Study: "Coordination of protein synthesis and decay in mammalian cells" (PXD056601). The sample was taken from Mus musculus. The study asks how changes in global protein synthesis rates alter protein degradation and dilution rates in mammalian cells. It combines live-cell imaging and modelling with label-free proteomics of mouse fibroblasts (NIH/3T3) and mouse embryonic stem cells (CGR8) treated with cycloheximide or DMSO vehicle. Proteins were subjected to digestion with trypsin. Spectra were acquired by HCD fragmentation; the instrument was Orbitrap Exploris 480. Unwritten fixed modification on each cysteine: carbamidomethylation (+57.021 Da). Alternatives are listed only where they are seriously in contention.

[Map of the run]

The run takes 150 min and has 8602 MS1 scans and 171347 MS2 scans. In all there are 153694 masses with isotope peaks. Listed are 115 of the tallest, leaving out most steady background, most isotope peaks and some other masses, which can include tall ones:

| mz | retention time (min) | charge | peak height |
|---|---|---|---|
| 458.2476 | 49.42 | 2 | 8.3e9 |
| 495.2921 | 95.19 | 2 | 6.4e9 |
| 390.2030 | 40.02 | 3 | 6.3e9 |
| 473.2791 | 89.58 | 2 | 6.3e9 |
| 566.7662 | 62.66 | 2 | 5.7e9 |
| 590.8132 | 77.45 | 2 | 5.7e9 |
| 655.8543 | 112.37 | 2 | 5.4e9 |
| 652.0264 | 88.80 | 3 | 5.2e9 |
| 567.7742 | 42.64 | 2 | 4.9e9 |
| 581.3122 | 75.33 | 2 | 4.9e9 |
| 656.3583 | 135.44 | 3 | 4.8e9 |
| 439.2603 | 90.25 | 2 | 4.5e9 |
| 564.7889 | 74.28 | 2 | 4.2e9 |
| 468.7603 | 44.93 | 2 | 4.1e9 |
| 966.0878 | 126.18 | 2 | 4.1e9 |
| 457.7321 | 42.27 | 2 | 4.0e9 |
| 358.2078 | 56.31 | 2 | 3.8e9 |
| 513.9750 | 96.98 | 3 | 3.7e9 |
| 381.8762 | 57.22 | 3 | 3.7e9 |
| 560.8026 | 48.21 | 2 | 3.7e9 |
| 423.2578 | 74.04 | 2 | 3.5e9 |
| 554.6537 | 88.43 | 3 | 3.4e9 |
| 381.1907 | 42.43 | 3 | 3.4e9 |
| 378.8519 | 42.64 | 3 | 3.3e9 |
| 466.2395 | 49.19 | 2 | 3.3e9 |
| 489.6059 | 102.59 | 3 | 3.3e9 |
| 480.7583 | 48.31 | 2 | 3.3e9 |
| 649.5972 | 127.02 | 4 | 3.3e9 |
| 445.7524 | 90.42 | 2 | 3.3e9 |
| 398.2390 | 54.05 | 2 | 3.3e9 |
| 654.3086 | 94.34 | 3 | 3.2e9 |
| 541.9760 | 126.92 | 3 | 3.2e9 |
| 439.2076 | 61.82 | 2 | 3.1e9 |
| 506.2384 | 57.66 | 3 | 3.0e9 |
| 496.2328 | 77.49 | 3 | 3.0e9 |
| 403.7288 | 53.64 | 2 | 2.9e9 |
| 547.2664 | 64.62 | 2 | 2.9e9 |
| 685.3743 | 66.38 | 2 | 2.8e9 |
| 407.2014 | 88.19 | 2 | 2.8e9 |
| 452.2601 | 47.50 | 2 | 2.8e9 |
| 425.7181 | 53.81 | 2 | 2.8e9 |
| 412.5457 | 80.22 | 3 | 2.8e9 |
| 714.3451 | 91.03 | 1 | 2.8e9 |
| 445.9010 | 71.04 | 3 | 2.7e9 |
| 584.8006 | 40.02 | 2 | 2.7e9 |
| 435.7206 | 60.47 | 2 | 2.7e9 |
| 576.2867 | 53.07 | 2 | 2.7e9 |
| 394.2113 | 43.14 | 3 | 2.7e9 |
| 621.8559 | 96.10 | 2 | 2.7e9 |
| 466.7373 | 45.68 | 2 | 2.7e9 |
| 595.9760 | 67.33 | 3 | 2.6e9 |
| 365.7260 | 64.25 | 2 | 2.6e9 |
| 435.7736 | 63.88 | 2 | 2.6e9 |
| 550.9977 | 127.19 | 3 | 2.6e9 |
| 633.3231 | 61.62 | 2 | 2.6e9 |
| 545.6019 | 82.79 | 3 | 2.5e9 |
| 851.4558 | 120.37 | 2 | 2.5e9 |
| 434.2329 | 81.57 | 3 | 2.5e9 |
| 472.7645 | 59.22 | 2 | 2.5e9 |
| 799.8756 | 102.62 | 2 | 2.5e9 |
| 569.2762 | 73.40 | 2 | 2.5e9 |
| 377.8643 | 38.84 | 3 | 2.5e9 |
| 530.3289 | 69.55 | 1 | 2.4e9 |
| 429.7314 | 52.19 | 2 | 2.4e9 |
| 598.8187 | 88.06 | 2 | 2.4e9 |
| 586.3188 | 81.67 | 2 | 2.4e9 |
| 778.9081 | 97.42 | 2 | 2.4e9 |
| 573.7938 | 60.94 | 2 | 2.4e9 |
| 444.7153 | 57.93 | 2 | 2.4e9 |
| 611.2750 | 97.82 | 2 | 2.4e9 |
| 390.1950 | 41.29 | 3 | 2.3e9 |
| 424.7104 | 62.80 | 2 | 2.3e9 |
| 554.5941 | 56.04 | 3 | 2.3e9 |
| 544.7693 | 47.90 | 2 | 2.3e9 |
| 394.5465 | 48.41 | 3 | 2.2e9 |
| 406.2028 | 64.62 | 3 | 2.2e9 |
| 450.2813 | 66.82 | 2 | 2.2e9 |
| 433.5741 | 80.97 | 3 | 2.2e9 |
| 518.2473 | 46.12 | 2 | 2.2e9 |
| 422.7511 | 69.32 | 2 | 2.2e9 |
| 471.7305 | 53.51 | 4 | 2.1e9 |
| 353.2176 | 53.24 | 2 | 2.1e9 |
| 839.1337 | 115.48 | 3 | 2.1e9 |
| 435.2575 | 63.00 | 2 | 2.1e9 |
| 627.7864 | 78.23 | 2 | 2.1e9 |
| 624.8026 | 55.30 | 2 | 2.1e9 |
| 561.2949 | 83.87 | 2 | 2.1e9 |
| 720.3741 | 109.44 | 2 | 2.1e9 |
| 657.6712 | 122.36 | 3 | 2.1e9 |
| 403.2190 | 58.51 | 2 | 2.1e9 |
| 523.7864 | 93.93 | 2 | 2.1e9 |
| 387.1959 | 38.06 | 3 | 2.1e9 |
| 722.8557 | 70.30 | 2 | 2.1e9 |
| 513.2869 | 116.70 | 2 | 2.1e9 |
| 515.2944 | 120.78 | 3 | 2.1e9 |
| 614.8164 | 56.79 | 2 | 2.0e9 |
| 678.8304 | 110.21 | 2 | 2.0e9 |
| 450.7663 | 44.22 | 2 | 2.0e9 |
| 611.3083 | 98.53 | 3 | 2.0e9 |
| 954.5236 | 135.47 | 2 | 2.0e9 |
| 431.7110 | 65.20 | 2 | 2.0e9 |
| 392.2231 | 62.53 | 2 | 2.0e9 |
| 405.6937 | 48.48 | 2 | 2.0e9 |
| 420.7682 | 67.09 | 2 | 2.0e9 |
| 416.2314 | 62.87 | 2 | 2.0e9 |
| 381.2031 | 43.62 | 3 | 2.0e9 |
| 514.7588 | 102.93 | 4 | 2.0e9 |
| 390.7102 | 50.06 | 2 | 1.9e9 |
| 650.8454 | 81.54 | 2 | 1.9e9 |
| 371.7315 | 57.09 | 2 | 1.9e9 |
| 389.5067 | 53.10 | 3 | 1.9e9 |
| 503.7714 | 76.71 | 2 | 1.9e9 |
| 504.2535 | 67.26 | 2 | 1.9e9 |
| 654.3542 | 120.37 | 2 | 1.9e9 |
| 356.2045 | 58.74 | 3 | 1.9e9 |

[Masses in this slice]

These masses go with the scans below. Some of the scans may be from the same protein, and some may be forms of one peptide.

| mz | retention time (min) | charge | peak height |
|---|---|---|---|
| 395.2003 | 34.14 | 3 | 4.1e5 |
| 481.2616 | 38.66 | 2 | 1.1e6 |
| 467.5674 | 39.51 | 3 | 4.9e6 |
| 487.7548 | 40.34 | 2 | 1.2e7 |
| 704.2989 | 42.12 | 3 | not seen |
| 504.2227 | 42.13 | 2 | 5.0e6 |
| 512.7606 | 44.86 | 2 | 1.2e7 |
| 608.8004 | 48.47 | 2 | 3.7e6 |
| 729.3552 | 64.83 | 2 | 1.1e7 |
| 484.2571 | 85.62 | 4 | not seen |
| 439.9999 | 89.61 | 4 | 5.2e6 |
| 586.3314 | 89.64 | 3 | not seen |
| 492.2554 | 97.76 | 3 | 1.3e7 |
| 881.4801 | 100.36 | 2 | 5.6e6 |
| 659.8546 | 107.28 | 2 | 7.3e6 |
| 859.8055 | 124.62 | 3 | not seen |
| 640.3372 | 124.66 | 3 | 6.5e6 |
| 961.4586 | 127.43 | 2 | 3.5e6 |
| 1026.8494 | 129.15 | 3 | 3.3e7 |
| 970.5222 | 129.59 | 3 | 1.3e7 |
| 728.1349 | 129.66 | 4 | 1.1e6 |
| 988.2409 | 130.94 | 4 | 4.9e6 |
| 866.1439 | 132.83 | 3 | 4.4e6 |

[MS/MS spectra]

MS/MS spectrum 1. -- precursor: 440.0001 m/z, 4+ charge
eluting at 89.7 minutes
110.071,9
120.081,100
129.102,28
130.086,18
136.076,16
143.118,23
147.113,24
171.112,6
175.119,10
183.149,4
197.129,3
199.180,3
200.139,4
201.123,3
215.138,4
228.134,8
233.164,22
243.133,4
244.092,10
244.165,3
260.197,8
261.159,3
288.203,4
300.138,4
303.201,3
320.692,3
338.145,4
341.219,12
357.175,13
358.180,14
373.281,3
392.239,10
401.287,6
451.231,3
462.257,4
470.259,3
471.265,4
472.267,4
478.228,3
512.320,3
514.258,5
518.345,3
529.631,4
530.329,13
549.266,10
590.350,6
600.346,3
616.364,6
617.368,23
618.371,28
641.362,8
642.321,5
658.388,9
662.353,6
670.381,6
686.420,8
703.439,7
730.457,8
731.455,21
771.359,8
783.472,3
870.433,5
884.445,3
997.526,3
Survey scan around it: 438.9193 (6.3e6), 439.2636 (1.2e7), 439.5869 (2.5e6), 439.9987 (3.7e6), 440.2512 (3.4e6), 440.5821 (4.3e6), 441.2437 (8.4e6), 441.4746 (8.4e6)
Proposed peptide: AVDRLEQELLKDTVK - highly likely
Protein: Coiled-coil domain-containing protein 137 (Ccdc137, Q8R0K4)
Assignments:
y1-H2O+ 129.102
y1+ 147.113
a2+ 143.118
y1-NH3+ 130.086
y11++ 658.388
y6-NH3+ 686.420
y6+ 703.439
y5+ 590.350
b2+ 171.112
y13+++ 529.631
y4+ 462.257

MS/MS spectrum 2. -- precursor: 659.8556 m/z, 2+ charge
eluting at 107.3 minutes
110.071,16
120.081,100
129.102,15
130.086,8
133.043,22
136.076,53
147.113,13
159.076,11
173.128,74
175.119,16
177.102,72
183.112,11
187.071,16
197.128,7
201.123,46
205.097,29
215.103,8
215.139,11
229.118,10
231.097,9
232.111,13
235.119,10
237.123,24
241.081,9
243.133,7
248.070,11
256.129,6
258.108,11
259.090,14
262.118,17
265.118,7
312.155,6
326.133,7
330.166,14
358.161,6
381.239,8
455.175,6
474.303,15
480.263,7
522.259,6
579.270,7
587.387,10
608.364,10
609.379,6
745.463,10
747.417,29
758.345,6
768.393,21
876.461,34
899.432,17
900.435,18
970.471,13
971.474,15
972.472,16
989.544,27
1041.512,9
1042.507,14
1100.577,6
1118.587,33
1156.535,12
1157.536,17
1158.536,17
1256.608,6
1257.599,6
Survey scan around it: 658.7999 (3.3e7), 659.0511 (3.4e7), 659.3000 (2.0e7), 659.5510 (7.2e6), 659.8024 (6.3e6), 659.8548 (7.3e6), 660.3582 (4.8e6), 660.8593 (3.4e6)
Proposed peptide: SIELECLSIVR - almost certain
Protein: E3 ubiquitin-protein ligase PDZRN3 (Pdzrn3, Q69ZS0)
Assignments:
a2+ 173.128
b2+ 201.123
y7+ 876.461
y9+ 1118.587
y6+ 747.417
y8+ 989.544
immonium C(cam) 133.043
y1+ 175.119
y4+ 474.303
b3+ 330.166
b2-H2O+ 183.112
y5+ 587.387
b3-H2O+ 312.155
y9-H2O+ 1100.577

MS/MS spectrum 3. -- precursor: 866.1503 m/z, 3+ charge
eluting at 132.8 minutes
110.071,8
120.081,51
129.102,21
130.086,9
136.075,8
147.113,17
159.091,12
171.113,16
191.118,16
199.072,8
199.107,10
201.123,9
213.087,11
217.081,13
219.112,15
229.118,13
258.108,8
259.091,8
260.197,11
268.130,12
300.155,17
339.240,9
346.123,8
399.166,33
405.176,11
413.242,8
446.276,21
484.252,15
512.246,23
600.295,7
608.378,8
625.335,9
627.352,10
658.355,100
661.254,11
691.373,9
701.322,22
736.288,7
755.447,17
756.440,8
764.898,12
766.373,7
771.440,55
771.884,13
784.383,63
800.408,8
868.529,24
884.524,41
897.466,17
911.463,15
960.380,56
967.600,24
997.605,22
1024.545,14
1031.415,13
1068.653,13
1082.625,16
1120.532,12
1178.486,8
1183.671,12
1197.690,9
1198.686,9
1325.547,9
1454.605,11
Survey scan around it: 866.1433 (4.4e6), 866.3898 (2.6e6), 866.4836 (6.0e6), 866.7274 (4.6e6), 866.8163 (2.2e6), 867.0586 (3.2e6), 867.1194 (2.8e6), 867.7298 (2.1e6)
Proposed peptide: KPLPTAFLVDTSEEALLLPDWLK - almost certain
Protein: Integrator complex subunit 1 (Ints1, Q6P4S8)
Assignments:
y5+ 658.355
y6+ 771.440
immonium F 120.081
y7+ 884.524
internal-PDW 399.166
b8+ 868.529
b9+ 967.600
internal-LPDW 512.246
y8+ 997.605
y1-H2O+ 129.102
y3+ 446.276
b7+ 755.447
y1+ 147.113
b10+ 1082.625
internal-AF-CO 191.118
internal-PT-CO 171.113
internal-AF 219.112
internal-DT 217.081
y9+ 1068.653
immonium W 159.091
b11+ 1183.671
b14++ 764.898
y2+ 260.197
internal-PD 213.087
internal-PLPTAF 627.352
internal-PT 199.107
b13-H2O++ 691.373
y10+ 13C 1198.686
b3+ 339.240
y10+ 1197.690
y1-NH3+ 130.086
internal-EE 259.091
internal-SEE 346.123
b6+ 608.378
internal-DT-H2O 199.072
Probable co-eluting peptide: HTDSLFPILLQTLSDESDEVVLK/3 at m/z 867.12, with b6+ 701.322, b8+ 911.463, b9+ 1024.545, y10+ 1120.532

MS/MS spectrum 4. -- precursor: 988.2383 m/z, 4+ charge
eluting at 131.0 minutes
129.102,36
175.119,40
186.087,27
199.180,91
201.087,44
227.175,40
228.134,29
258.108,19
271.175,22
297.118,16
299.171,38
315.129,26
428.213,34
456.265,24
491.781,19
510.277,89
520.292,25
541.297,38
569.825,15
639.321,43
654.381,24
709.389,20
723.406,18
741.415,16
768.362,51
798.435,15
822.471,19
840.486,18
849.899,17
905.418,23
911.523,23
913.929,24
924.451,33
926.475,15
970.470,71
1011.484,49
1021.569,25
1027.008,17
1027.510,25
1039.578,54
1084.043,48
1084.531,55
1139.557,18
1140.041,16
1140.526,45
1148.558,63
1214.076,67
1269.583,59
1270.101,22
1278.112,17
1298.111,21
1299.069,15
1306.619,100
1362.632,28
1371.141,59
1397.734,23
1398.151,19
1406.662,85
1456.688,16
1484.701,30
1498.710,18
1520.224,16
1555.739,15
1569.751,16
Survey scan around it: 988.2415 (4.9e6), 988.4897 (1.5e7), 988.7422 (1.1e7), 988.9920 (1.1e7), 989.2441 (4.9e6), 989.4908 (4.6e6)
Proposed peptide: LLGGAELSVAAGVAEGQMENILQEATKEESGVEEPTHR - almost certain
Protein: Phosphatidylinositol-3,5-bisphosphate 3-phosphatase MTMR3 (Mtmr3, Q8K296)
Assignments:
y23++ 1306.619
a2+ 199.180
y4+ 510.277
y25++ 1406.662
y17++ 970.470
y21++ 1214.076
y20++ 1148.558
y24++ 1371.141
b12+ 1039.578
y6+ 768.362
y9+ 1011.484
y19++ 1084.043
y10+ 1140.526
internal-AE 201.087
y5+ 639.321
y1+ 175.119
b2+ 227.175
internal-LGGA 299.171
b6+ 541.297
y8+ 924.451
y27++ 1484.701
internal-NI 228.134
y24-NH3++ 1362.632
internal-GQ 186.087
internal-EGQ 315.129
b12-H2O+ 1021.569
y18++ 13C 1027.510
b7+ 654.381
y16++ 913.929
b10+ 911.523
y16-NH3++ 905.418
y23-NH3++ 1298.111
y25-NH3++ 1398.151
b9-H2O+ 822.471
internal-QE 258.108
y20-H2O++ 1139.557
b9+ 840.486
b8-H2O+ 723.406
y13+ 1498.710
y22++ 1278.112
y18++ 1027.008
y15++ 849.899
y20-NH3++ 1140.041
y28++ 1520.224
internal-EGQ-H2O 297.118
y14+ 1569.751
b8+ 741.415
y29++ 1555.739

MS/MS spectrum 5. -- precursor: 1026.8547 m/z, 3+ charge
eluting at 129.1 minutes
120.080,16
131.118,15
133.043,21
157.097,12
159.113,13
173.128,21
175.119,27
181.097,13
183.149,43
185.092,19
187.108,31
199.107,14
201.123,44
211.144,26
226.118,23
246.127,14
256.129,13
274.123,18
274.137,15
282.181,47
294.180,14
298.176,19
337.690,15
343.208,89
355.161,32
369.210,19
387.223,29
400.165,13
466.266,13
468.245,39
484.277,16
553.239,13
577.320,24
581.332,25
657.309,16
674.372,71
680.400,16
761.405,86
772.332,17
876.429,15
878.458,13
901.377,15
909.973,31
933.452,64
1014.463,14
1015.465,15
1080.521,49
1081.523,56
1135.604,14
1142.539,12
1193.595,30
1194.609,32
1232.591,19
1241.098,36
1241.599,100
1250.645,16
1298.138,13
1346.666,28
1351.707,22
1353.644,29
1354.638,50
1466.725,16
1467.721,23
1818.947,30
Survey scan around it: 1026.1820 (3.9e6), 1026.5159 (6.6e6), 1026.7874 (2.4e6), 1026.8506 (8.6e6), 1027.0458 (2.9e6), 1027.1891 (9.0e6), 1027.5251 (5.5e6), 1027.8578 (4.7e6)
Proposed peptide: LCGSYPQELIVPAWITDKELESVAGFR - highly likely
Protein: Phosphatidylinositol-3,5-bisphosphate 3-phosphatase MTMR3 (Mtmr3, Q8K296)
Assignments:
y16++ 909.973
y16+ 1818.947
y1+ 175.119
y12+ 1351.707
immonium C(cam) 133.043
b2+ 274.123
immonium F 120.080
y11+ 1250.645
a2+ 246.127
y10+ 1135.604
y8+ 878.458
b4-H2O+ 400.165
Probable co-eluting peptide: LSVSPLPTLTEDDELLCLFGDSPPHPAR/3 at m/z 1026.18, with b2+ 201.123, y3+ 343.208, b4+ 387.223, b5+ 484.277, y5+ 577.320, y6+ 674.372, y7+ 761.405, y8+ 876.429, y9+ 933.452, y10+ 1080.521, y12+ 1353.644, y13+ 1466.725

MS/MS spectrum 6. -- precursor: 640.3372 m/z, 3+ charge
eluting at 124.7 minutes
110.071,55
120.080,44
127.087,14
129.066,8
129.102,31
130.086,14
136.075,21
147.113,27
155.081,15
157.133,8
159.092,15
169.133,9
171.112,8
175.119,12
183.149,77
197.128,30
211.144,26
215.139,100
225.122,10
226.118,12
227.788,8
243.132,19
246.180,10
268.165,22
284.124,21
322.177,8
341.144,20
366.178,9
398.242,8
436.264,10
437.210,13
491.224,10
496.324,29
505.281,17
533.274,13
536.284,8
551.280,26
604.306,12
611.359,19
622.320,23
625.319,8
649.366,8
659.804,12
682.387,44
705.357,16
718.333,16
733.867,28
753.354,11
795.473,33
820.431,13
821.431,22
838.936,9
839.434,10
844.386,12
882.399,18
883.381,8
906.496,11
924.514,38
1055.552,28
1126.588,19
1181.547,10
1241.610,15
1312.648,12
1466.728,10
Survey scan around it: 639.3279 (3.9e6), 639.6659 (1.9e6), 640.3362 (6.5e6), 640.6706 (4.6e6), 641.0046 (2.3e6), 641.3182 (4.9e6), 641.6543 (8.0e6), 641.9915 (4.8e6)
Proposed peptide: ELPLGPADAMELADHLVK - almost certain
Protein: Integrator complex subunit 1 (Ints1, Q6P4S8)
Assignments:
a2+ 215.139
internal-LP-CO 183.149
immonium H 110.071
y6+ 682.387
y8+ 924.514
y7+ 795.473
y1-H2O+ 129.102
y4+ 496.324
y14++ 733.867
y9+ 1055.552
y1+ 147.113
internal-PLGPAD 551.280
internal-LP 211.144
internal-PLG 268.165
internal-PAD 284.124
internal-GPAD 341.144
y5+ 611.359
y10+ 1126.588
b2+ 243.132
y13++ 705.357
internal-GP 155.081
y11+ 1241.610
y1-NH3+ 130.086
internal-GP-CO 127.087
y12+ 1312.648
internal-GPA 226.118
y8-H2O+ 906.496
y14+ 1466.728
y16++ 13C 839.434
b2-H2O+ 225.122
y2+ 246.180
y16++ 838.936
internal-DHL 366.178
b3-H2O+ 322.177
y7++ 398.242
internal-LG 171.112

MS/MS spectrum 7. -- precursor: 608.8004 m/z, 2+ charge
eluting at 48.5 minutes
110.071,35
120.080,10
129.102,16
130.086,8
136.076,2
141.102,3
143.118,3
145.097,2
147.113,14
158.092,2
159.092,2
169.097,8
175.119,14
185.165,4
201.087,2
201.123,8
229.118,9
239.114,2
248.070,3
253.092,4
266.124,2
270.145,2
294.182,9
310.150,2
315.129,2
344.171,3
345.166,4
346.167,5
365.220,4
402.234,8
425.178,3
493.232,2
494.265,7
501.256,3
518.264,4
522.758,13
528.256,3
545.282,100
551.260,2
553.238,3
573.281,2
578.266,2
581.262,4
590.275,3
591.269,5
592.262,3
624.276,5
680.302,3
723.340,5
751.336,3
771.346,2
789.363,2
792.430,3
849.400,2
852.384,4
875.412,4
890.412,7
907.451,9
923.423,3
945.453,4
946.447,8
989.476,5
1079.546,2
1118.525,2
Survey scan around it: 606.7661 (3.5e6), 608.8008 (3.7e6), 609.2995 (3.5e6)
Proposed peptide: ATHDQAVEAFK - almost certain
Protein: E3 ubiquitin-protein ligase PDZRN3 (Pdzrn3, Q69ZS0)
Assignments:
immonium H 110.071
y1-H2O+ 129.102
y1+ 147.113
y9++ 522.758
immonium F 120.080
y2+ 294.182
y8+ 907.451
y1-NH3+ 130.086
y8-NH3+ 890.412
y4+ 494.265
b6+ 624.276
b7+ 723.340
b8+ 852.384
y3+ 365.220
y7+ 792.430
b9+ 923.423
b4+ 425.178
b5+ 553.238
b3+ 310.150
y10++ 573.281
a2+ 145.097
internal-DQA 315.129
Probable co-eluting peptide: VEVTEEEPASK/2 at m/z 609.30, with b2+ 229.118, y4+ 402.234, y7+ 789.363, y9+ 989.476, y10+ 1118.525

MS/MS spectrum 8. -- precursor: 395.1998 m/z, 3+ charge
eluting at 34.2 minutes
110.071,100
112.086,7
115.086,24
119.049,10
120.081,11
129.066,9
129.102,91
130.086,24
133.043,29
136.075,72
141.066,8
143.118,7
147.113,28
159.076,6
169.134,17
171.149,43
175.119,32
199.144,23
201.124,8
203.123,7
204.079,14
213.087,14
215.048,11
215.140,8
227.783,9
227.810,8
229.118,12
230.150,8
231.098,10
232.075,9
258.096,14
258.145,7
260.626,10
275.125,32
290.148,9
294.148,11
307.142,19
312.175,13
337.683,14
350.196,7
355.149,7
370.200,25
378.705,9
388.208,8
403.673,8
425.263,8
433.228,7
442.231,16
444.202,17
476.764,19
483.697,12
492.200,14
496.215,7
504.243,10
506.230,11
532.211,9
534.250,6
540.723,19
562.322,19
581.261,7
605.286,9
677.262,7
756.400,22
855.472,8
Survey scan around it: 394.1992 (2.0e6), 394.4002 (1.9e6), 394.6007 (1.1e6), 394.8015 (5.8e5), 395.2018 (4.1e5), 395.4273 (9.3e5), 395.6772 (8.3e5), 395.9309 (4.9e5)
Proposed peptide: ACPVGHHLHR - almost certain
Protein: Latent-transforming growth factor beta-binding protein 4 (Ltbp4, Q8K4G1)
Assignments:
immonium H 110.071
y1+ 175.119
immonium C(cam) 133.043
y6+ 756.400
y4+ 562.322
y8++ 476.764
a2+ 204.079
y2+ 312.175
y6++ 378.705
b2+ 232.075
internal-HHL 388.208
y3+ 425.263
y7+ 855.472
y5++ 350.196
immonium R-NH3 112.086

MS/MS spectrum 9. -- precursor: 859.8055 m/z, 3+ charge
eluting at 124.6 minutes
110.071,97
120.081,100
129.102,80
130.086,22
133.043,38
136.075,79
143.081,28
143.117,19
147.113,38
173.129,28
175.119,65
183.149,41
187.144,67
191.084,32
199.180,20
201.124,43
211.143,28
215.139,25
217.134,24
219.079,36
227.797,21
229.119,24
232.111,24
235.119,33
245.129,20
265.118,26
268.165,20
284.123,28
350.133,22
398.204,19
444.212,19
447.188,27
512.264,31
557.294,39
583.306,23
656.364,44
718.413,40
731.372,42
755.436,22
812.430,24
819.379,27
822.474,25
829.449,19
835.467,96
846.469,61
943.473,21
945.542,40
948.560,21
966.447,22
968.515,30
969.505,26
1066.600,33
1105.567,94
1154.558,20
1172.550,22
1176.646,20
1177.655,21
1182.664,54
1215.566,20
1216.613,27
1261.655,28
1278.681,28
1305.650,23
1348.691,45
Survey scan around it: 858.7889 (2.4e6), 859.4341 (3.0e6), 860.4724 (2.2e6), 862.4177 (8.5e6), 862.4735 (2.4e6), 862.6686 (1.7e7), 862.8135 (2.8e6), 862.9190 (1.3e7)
Proposed peptide: SAGSLPLVSVSLSTPLTVADVAPHMK - about even
Protein: Integrator complex subunit 1 (Ints1, Q6P4S8), if the peptide is right
Assignments:
immonium H 110.071
y1-H2O+ 129.102
y1+ 147.113
y4+ 512.264
y12-NH3+ 1261.655
y12+ 1278.681
y5+ 583.306
y1-NH3+ 130.086
b5-H2O+ 398.204

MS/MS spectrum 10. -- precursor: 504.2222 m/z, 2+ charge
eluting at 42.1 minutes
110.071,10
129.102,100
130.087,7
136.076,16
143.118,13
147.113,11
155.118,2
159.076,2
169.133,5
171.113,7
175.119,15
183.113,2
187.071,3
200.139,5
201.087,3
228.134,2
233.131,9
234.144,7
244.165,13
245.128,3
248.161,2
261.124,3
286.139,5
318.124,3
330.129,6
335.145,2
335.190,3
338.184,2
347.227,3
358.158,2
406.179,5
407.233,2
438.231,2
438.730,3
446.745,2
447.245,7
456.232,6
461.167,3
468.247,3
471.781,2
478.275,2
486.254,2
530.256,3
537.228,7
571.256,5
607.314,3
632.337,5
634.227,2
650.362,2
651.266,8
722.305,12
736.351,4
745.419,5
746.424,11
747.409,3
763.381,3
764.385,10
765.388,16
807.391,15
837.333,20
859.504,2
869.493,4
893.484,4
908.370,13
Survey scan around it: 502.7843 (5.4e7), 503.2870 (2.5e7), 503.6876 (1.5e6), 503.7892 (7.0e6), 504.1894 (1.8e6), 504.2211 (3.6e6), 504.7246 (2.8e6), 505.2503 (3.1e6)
Proposed peptide: VADANMACR - almost certain
Protein: Integrator complex subunit 1 (Ints1, Q6P4S8)
Assignments:
y7+ 837.333
y1+ 175.119
y8+ 908.370
a2+ 143.118
y6+ 722.305
y5+ 651.266
b2+ 171.113
y4+ 537.228
b3+ 286.139
y2-NH3+ 318.124
y2+ 335.145
Probable co-eluting peptide: AKAEEMLSK/2 at m/z 503.77, with y1+ 147.113, b2+ 200.139, y2+ 234.144, y3+ 347.227, y5+ 607.314, y6+ 736.351, y7+ 807.391

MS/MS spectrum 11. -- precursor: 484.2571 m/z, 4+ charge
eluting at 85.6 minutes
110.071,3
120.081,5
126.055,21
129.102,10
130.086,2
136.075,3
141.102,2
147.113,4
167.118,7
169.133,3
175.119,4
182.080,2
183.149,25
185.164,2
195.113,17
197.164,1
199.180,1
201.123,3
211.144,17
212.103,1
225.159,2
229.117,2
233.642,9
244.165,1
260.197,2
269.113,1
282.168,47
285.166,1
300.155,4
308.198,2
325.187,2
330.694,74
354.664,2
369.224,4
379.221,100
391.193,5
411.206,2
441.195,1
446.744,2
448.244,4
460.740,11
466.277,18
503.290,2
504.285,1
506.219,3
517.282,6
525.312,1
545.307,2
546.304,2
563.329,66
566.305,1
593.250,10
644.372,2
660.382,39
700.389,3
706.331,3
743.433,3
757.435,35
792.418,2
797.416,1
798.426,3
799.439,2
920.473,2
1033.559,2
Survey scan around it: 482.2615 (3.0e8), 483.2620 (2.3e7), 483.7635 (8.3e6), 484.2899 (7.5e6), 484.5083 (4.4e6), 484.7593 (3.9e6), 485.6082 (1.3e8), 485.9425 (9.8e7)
Proposed peptide: M[Oxidation]ERARPEPPPPPPPPPR - highly likely
Protein: Transcription factor SOX-30 (Sox30, Q8CGW4)
Assignments:
y7++ 379.221
y6++ 330.694
y5+ 563.329
y5++ 282.168
y6+ 660.382
y7+ 757.435
y4+ 466.277
internal-PP 195.113
y4++ 233.642
internal-PP-CO 167.118
y3+ 369.224
y1+ 175.119
y5-NH3+ 546.304

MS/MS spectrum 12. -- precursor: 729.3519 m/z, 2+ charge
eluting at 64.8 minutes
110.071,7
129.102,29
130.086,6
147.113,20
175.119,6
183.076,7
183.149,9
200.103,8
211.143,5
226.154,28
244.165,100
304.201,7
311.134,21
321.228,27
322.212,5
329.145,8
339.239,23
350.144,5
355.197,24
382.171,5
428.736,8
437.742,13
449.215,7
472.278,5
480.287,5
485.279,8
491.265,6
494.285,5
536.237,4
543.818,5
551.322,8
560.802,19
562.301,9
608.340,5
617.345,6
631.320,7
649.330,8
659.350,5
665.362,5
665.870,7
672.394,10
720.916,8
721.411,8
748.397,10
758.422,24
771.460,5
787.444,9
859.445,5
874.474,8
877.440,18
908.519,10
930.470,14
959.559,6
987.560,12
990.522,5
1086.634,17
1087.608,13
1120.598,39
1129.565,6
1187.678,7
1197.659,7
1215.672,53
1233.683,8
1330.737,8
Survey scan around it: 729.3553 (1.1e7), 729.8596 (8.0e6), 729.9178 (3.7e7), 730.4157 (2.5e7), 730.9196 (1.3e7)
Proposed peptide: EAQAQGDPVACAIK - highly likely
Protein: Ribosome quality control complex subunit NEMF (Nemf, Q8CCP0)
Assignments:
y1-H2O+ 129.102
y7+ 758.422
b3-H2O+ 311.134
y1+ 147.113
y9+ 930.470
y5+ 562.301
b3+ 329.145
b2-H2O+ 183.076
y11+ 1129.565
y4+ 491.265
y1-NH3+ 130.086
b4-H2O+ 382.171
Probable co-eluting peptide: KPLPDHVSIVEPK/2 at m/z 729.92, with b2+ 226.154, y2+ 244.165, b3+ 339.239, y4+ 472.278, y6+ 672.394, y7+ 771.460, b7+ 787.444, b8+ 874.474, y8+ 908.519, b9+ 987.560, b10+ 1086.634, y10+ 1120.598, b11+ 1215.672, y11+ 1233.683, y12+ 1330.737

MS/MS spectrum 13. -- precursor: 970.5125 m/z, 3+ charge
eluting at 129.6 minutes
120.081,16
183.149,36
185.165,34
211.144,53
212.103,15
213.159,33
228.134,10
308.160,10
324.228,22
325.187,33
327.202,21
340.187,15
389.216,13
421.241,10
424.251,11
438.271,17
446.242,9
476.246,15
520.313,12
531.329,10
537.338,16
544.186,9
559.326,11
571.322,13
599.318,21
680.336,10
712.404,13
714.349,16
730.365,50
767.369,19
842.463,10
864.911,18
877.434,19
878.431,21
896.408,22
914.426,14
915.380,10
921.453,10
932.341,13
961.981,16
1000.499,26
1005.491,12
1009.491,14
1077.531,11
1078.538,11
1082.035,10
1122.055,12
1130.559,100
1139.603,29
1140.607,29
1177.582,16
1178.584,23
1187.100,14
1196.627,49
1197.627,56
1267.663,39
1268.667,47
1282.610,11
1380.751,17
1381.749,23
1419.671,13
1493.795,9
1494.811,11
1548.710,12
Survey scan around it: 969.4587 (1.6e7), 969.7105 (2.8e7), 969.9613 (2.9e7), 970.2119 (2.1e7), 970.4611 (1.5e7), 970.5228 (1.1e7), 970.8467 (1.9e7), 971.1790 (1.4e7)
Proposed peptide: VLNPLLPYGPALIEHCLIESGFSGNAK - almost certain
Protein: Ribosome quality control complex subunit NEMF (Nemf, Q8CCP0)
Assignments:
y21++ 1130.559
a2+ 185.165
internal-LNP 325.187
b2+ 213.159
y19++ 1000.499
y22-NH3++ 1178.584
y9+ 896.408
internal-PLL 324.228
b3+ 327.202
internal-PYGPAL 599.318
y8+ 767.369
internal-LNPL 438.271
immonium F 120.081
b5+ 537.338
y5+ 476.246
y22++ 1187.100
y10+ 1009.491
y4+ 389.216
y13+ 1419.671
y21-NH3++ 1122.055
b5-NH3+ 520.313
y14+ 1548.710
y12+ 1282.610
b4+ 424.251
y7+ 680.336
y20++ 1082.035
Probable co-eluting peptide: VTEDENDEPIEIPSEDDGTVLLSTVTAQFPGACGLR/4 at m/z 969.46, with y7+ 730.365, y8+ 877.434, b8+ 932.341, y9+ 1005.491, y11+ 1177.582

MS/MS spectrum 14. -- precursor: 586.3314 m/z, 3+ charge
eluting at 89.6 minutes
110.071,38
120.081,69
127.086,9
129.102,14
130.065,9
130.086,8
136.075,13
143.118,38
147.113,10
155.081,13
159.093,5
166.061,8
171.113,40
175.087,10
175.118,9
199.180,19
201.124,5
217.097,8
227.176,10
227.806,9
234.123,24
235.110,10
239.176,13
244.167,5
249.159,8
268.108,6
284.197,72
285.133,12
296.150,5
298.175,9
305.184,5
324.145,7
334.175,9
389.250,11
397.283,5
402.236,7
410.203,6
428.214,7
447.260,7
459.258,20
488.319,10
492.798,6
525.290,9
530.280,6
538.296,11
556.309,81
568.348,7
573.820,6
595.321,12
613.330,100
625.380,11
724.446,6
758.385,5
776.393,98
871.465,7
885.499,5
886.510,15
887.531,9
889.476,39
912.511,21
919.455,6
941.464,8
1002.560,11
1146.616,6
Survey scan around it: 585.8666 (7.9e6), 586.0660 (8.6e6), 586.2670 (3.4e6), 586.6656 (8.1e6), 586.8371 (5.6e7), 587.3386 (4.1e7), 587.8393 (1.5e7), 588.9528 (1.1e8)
Proposed peptide: AVDRLEQELLKDTVK - about even
Protein: Coiled-coil domain-containing protein 137 (Ccdc137, Q8R0K4), if the peptide is right
Assignments:
b2+ 171.113
a2+ 143.118
y1-H2O+ 129.102
b5-NH3+ 538.296
y1+ 147.113
b6-NH3++ 334.175
b8+ 941.464
y1-NH3+ 130.086
Probable co-eluting peptide: NFQDFDCQEHDIETPHGMVHVTIR/5 at m/z 585.87, with y1+ 175.118, y3+ 389.250, y4+ 488.319, y5+ 625.380, y6+ 724.446, y8+ 912.511, y10+ 1146.616

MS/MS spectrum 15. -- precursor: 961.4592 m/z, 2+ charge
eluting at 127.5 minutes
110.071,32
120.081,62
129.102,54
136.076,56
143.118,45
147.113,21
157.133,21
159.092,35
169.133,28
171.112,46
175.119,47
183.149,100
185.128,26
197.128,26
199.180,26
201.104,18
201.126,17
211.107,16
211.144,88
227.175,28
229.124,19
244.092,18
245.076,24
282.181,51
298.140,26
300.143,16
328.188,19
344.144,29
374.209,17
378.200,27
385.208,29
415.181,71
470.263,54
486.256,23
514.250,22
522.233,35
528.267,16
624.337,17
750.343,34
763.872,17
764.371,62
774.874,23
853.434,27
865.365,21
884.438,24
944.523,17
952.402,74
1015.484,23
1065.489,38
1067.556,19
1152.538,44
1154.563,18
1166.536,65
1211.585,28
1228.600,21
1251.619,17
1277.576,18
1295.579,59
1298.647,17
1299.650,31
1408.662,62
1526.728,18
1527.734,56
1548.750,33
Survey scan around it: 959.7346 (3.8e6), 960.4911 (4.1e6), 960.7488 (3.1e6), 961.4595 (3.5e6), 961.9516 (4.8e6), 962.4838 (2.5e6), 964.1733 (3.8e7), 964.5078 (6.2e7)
Proposed peptide: AVEDVLETLSDIDEMSR - almost certain
Protein: Integrator complex subunit 1 (Ints1, Q6P4S8)
Assignments:
y8+ 952.402
b4+ 415.181
y10+ 1166.536
y12+ 1408.662
y11+ 1295.579
y1+ 175.119
b2+ 171.112
a2+ 143.118
y9+ 1065.489
y4+ 522.233
y6+ 750.343
internal-VED 344.144
a5+ 486.256
b5+ 514.250
y7+ 865.365
internal-DVL 328.188
b11-H2O+ 1154.563
y11-H2O+ 1277.576

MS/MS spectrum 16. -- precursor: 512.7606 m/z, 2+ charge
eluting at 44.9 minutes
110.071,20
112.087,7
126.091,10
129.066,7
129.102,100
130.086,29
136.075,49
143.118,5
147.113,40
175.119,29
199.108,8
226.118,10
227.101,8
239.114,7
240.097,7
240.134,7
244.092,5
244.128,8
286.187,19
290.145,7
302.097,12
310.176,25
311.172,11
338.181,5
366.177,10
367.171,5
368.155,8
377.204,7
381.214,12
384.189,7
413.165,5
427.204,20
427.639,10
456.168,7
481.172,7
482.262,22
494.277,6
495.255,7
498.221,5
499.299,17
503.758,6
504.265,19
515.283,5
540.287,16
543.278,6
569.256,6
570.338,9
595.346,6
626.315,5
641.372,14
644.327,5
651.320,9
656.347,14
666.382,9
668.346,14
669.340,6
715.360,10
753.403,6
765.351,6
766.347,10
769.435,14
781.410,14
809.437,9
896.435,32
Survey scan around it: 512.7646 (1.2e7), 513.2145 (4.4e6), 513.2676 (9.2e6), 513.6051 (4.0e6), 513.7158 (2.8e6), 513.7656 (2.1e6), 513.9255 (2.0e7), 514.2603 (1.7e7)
Proposed peptide: EGGLQIHDR - almost certain
Protein: E3 ubiquitin-protein ligase PDZRN3 (Pdzrn3, Q69ZS0)
Assignments:
y1+ 175.119
immonium H 110.071
y3+ 427.204
y4+ 540.287
y5+ 668.346
y5-NH3+ 651.320
y2+ 290.145
immonium R-NH3 112.087
p-H2O++ 503.758
b3+ 244.092
Probable co-eluting peptide: KDDAITAYK/2 at m/z 512.77, with y1+ 147.113, b2+ 244.128, y2+ 310.176, y3+ 381.214, y4+ 482.262, b5+ 543.278, y5+ 595.346, b6+ 644.327, y6+ 666.382, b7+ 715.360, y7+ 781.410, y8+ 896.435

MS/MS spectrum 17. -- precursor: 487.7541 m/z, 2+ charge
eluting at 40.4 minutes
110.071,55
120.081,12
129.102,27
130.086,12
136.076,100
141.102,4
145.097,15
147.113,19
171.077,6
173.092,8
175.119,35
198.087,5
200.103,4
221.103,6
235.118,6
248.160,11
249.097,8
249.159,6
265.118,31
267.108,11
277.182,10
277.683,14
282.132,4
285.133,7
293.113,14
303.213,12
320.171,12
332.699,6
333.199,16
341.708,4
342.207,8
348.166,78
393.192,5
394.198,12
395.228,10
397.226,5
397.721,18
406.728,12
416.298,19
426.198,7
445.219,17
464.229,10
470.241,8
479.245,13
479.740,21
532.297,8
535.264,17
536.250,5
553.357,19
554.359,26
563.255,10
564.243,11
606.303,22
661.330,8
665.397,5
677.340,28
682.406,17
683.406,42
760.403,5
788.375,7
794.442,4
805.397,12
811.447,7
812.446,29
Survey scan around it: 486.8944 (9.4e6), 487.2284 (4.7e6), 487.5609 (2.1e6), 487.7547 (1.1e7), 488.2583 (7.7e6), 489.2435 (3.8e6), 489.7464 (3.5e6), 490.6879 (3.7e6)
Proposed peptide: YEEHLKR - almost certain
Protein: Enhancer of rudimentary homolog (Erh, P84089)
Assignments:
immonium Y 136.076
immonium H 110.071
y1+ 175.119
a2+ 265.118
y3+ 416.298
y4+ 553.357
y5+ 682.406
b2+ 293.113
p-NH3++ 479.245
y2+ 303.213
y4++ 277.182
y6+ 811.447
y5-H2O++ 332.699
y5++ 341.708

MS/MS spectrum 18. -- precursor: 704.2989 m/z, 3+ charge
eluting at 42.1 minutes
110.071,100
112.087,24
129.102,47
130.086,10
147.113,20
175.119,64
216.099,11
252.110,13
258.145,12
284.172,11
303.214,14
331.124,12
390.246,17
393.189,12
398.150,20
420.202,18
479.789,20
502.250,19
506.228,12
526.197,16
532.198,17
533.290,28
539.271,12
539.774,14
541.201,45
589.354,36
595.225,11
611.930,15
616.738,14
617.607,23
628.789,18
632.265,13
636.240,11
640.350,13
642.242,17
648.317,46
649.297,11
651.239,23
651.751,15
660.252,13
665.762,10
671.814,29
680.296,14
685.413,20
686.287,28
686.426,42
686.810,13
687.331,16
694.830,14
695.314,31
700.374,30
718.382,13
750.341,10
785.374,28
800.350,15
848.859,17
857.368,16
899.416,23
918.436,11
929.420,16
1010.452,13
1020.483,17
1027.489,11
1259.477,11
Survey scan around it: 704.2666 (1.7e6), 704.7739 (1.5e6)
Proposed peptide: MEHNNNDTQQNHDLMNR - almost certain
Protein: Ashwin (Q922M7)
Assignments:
immonium H 110.071
y1+ 175.119
y5+ 648.317
y4+ 533.290
y6+ 785.374
immonium R-NH3 112.087
y15+++ 617.607
y7+ 899.416
b3+ 398.150
y10++ 628.789
y3+ 420.202
y14-NH3++ 848.859
y14++ 857.368
y13++ 800.350
y8-NH3+ 1010.452
y6++ 393.189
internal-NDT 331.124
y8+ 1027.489

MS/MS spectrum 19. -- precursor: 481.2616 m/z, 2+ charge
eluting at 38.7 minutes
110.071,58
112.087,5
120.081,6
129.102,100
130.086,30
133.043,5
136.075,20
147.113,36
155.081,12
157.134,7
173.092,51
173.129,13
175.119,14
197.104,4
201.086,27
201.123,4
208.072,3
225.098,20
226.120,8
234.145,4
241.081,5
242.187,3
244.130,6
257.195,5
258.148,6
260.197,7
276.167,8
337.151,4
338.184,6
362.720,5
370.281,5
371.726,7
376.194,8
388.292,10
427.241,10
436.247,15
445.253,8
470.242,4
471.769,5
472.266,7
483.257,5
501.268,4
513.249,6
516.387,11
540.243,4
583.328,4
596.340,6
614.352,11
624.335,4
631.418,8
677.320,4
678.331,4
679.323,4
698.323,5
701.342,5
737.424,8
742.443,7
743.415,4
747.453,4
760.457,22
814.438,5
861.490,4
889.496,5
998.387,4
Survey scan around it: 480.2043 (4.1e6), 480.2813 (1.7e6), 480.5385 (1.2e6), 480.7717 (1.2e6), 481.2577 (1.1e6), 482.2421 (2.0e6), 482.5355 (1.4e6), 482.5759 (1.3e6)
Proposed peptide: SHLSDFKK - more likely than not
Protein: Rabenosyn-5 (Rbsn, Q80Y56), if the peptide is right
Assignments:
y1-H2O+ 129.102
immonium H 110.071
y1+ 147.113
y1-NH3+ 130.086
b2+ 225.098
y6+ 737.424
immonium F 120.081
b3+ 338.184
y2-H2O+ 257.195
y5+ 624.335
b5+ 540.243
a2+ 197.104

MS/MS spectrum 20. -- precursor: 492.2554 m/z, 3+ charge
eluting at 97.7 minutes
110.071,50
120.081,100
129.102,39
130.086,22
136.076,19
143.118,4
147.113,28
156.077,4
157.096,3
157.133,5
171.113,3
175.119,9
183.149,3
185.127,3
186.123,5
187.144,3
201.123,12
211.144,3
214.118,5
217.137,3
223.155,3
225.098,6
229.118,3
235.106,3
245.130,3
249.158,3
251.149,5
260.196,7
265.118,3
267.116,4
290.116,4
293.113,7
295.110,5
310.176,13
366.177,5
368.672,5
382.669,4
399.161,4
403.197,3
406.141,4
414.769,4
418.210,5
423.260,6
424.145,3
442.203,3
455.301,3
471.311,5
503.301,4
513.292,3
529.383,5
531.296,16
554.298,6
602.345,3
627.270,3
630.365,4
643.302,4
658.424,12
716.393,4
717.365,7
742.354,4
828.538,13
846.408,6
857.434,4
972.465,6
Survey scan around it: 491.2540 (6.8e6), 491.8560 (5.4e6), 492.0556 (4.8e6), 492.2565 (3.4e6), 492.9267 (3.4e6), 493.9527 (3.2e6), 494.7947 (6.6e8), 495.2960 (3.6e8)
Proposed peptide: no reliable match

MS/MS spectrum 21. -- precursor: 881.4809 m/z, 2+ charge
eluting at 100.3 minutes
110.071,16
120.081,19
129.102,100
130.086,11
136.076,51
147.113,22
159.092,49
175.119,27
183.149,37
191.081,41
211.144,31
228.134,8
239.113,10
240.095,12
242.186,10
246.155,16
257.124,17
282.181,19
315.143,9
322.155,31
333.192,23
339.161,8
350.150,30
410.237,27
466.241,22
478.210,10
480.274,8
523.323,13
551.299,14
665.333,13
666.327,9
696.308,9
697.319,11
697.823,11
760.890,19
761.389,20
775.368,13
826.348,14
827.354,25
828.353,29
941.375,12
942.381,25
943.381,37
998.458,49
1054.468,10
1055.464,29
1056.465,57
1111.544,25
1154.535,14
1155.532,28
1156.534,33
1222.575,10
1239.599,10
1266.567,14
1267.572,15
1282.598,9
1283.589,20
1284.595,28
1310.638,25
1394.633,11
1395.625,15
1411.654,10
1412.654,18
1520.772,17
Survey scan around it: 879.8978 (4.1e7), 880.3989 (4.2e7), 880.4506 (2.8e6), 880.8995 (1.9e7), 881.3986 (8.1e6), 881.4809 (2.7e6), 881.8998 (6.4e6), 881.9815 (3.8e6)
Proposed peptide: LKPLAQIGSTSDAFWK - almost certain
Protein: Ashwin (Q922M7)
Assignments:
y1-H2O+ 129.102
y9+ 998.458
immonium W 159.092
internal-PLAQ 410.237
y12+ 1310.638
y10+ 1111.544
y2+ 333.192
y1+ 147.113
y14++ 13C 761.389
immonium F 120.081
y14++ 760.890
internal-PLA 282.181
y14+ 1520.772
y4+ 551.299
internal-PLAQI 523.323
y1-NH3+ 130.086
y11-NH3+ 1222.575
y11+ 1239.599
b2+ 242.186
y5+ 666.327
Probable co-eluting peptide: YWQQVIDMNDYQR/2 at m/z 879.90, with y1+ 175.119, b2+ 350.150, y3+ 466.241, b3+ 478.210, y6+ 826.348, y7+ 941.375, y8+ 1054.468

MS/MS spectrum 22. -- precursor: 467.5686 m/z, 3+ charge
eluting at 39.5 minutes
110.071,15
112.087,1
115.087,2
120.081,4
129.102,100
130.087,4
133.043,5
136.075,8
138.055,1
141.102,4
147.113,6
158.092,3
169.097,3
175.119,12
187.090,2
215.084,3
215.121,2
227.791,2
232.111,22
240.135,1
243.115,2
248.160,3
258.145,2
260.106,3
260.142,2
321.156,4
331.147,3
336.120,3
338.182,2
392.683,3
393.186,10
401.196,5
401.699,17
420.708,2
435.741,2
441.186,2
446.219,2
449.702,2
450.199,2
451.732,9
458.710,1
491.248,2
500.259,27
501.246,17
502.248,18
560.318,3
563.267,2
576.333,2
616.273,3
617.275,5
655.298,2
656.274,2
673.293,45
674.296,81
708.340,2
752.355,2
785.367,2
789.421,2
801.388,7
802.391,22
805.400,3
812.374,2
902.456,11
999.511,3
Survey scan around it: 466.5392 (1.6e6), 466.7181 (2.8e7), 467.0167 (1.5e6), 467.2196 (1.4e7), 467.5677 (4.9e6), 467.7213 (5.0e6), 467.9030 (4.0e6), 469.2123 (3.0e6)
Proposed peptide: CVAAPPGGKGEETK - highly likely
Protein: E3 ubiquitin-protein ligase PDZRN3 (Pdzrn3, Q69ZS0)
Assignments:
y1-H2O+ 129.102
y10++ 500.259
a2+ 232.111
y9+ 902.456
y9++ 451.732
y1+ 147.113
a1+ 133.043
y1-NH3+ 130.087
y2+ 248.160
b2+ 260.106
b3+ 331.147
y8+ 805.400
y10+ 999.511
y5+ 563.267
y10-H2O++ 491.248

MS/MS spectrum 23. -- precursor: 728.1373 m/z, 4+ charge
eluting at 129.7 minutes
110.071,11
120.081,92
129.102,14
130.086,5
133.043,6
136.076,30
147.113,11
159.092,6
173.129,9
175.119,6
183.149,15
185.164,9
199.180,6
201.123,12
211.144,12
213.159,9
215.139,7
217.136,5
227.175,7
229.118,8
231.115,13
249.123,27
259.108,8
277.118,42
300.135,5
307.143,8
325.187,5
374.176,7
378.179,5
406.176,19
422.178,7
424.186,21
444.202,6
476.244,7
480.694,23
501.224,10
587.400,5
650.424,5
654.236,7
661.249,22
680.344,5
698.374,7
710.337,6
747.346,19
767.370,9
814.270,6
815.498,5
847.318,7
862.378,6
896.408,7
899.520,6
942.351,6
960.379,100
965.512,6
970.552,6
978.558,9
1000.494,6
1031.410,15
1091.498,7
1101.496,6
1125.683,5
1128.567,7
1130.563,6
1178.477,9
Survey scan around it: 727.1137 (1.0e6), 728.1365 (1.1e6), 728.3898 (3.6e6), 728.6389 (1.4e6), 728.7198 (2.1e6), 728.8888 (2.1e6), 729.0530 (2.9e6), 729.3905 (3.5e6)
The same neutral mass as scan 13, at another charge and at about the same time. Recurring here: scan 13's b2+, y5+, y7+, y8+, y9+, y19++ and y21++.
Proposed peptide: VLNPLLPYGPALIEHCLIESGFSGNAK - highly likely
Protein: Ribosome quality control complex subunit NEMF (Nemf, Q8CCP0)
Assignments:
immonium F 120.081
immonium Y 136.076
y1-H2O+ 129.102
y2-NH3+ 201.123
immonium H 110.071
y1+ 147.113
a2+ 185.164
b2+ 213.159
y8+ 767.370
y5+ 476.244
y9+ 896.408
y21++ 1130.563
immonium C(cam) 133.043
y13++ 710.337
y19++ 1000.494
y7+ 680.344
b6+ 650.424
internal-LNP 325.187
y1-NH3+ 130.086

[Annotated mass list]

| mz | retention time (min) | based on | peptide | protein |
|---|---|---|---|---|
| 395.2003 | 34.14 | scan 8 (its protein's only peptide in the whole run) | ACPVGHHLHR | Ltbp4 (rests on one peptide) |
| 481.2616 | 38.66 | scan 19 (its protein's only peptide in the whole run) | SHLSDFKK (uncertain) | Rbsn, if the peptide is right (rests on one peptide) |
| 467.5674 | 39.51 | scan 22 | CVAAPPGGKGEETK | Pdzrn3 |
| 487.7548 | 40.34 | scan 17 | YEEHLKR | Erh |
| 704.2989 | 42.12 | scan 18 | MEHNNNDTQQNHDLMNR | Ashwin (Q922M7) |
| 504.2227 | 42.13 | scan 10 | VADANMACR | Ints1 |
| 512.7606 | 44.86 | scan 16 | EGGLQIHDR | Pdzrn3 |
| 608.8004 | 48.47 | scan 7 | ATHDQAVEAFK | Pdzrn3 |
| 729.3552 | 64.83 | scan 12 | EAQAQGDPVACAIK | Nemf |
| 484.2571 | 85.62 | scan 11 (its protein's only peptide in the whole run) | M[Oxidation]ERARPEPPPPPPPPPR | Sox30 (rests on one peptide) |
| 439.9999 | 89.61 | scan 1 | AVDRLEQELLKDTVK | Ccdc137 |
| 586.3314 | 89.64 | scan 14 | AVDRLEQELLKDTVK (uncertain) | Ccdc137, if the peptide is right |
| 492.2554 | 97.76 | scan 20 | not assigned | - |
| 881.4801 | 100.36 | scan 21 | LKPLAQIGSTSDAFWK | Ashwin (Q922M7) |
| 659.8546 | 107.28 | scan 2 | SIELECLSIVR | Pdzrn3 |
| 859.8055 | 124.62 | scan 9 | SAGSLPLVSVSLSTPLTVADVAPHMK (uncertain) | Ints1, if the peptide is right |
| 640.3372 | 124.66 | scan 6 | ELPLGPADAMELADHLVK | Ints1 |
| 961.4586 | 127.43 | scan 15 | AVEDVLETLSDIDEMSR | Ints1 |
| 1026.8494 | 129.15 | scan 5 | LCGSYPQELIVPAWITDKELESVAGFR | Mtmr3 |
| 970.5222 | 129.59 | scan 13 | VLNPLLPYGPALIEHCLIESGFSGNAK | Nemf |
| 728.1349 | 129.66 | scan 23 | VLNPLLPYGPALIEHCLIESGFSGNAK | Nemf |
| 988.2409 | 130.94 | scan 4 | LLGGAELSVAAGVAEGQMENILQEATKEESGVEEPTHR | Mtmr3 |
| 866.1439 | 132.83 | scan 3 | KPLPTAFLVDTSEEALLLPDWLK | Ints1 |

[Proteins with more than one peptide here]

- Scans 2, 7, 16 and 22: 4 peptides of E3 ubiquitin-protein ligase PDZRN3 (Pdzrn3, Q69ZS0). These scans cover residues 233-246, 295-303, 315-325 and 695-705 of its 1063 residues.
- Scans 3, 6, 10 and 15: 4 peptides of Integrator complex subunit 1 (Ints1, Q6P4S8). These scans cover residues 666-683, 1200-1222, 1864-1872 and 2064-2080 of its 2195 residues. Scan 9 may belong here too.
- Scans 4 and 5: 2 peptides of Phosphatidylinositol-3,5-bisphosphate 3-phosphatase MTMR3 (Mtmr3, Q8K296). These scans cover residues 187-213 and 672-709 of its 1196 residues.
- Scans 12, 13 and 23: 2 peptides of Ribosome quality control complex subunit NEMF (Nemf, Q8CCP0). These scans cover residues 186-212 and 384-397 of its 1064 residues.
- Scans 18 and 21: 2 peptides of Ashwin (Q922M7). These scans cover residues 126-141 and 164-180 of its 232 residues.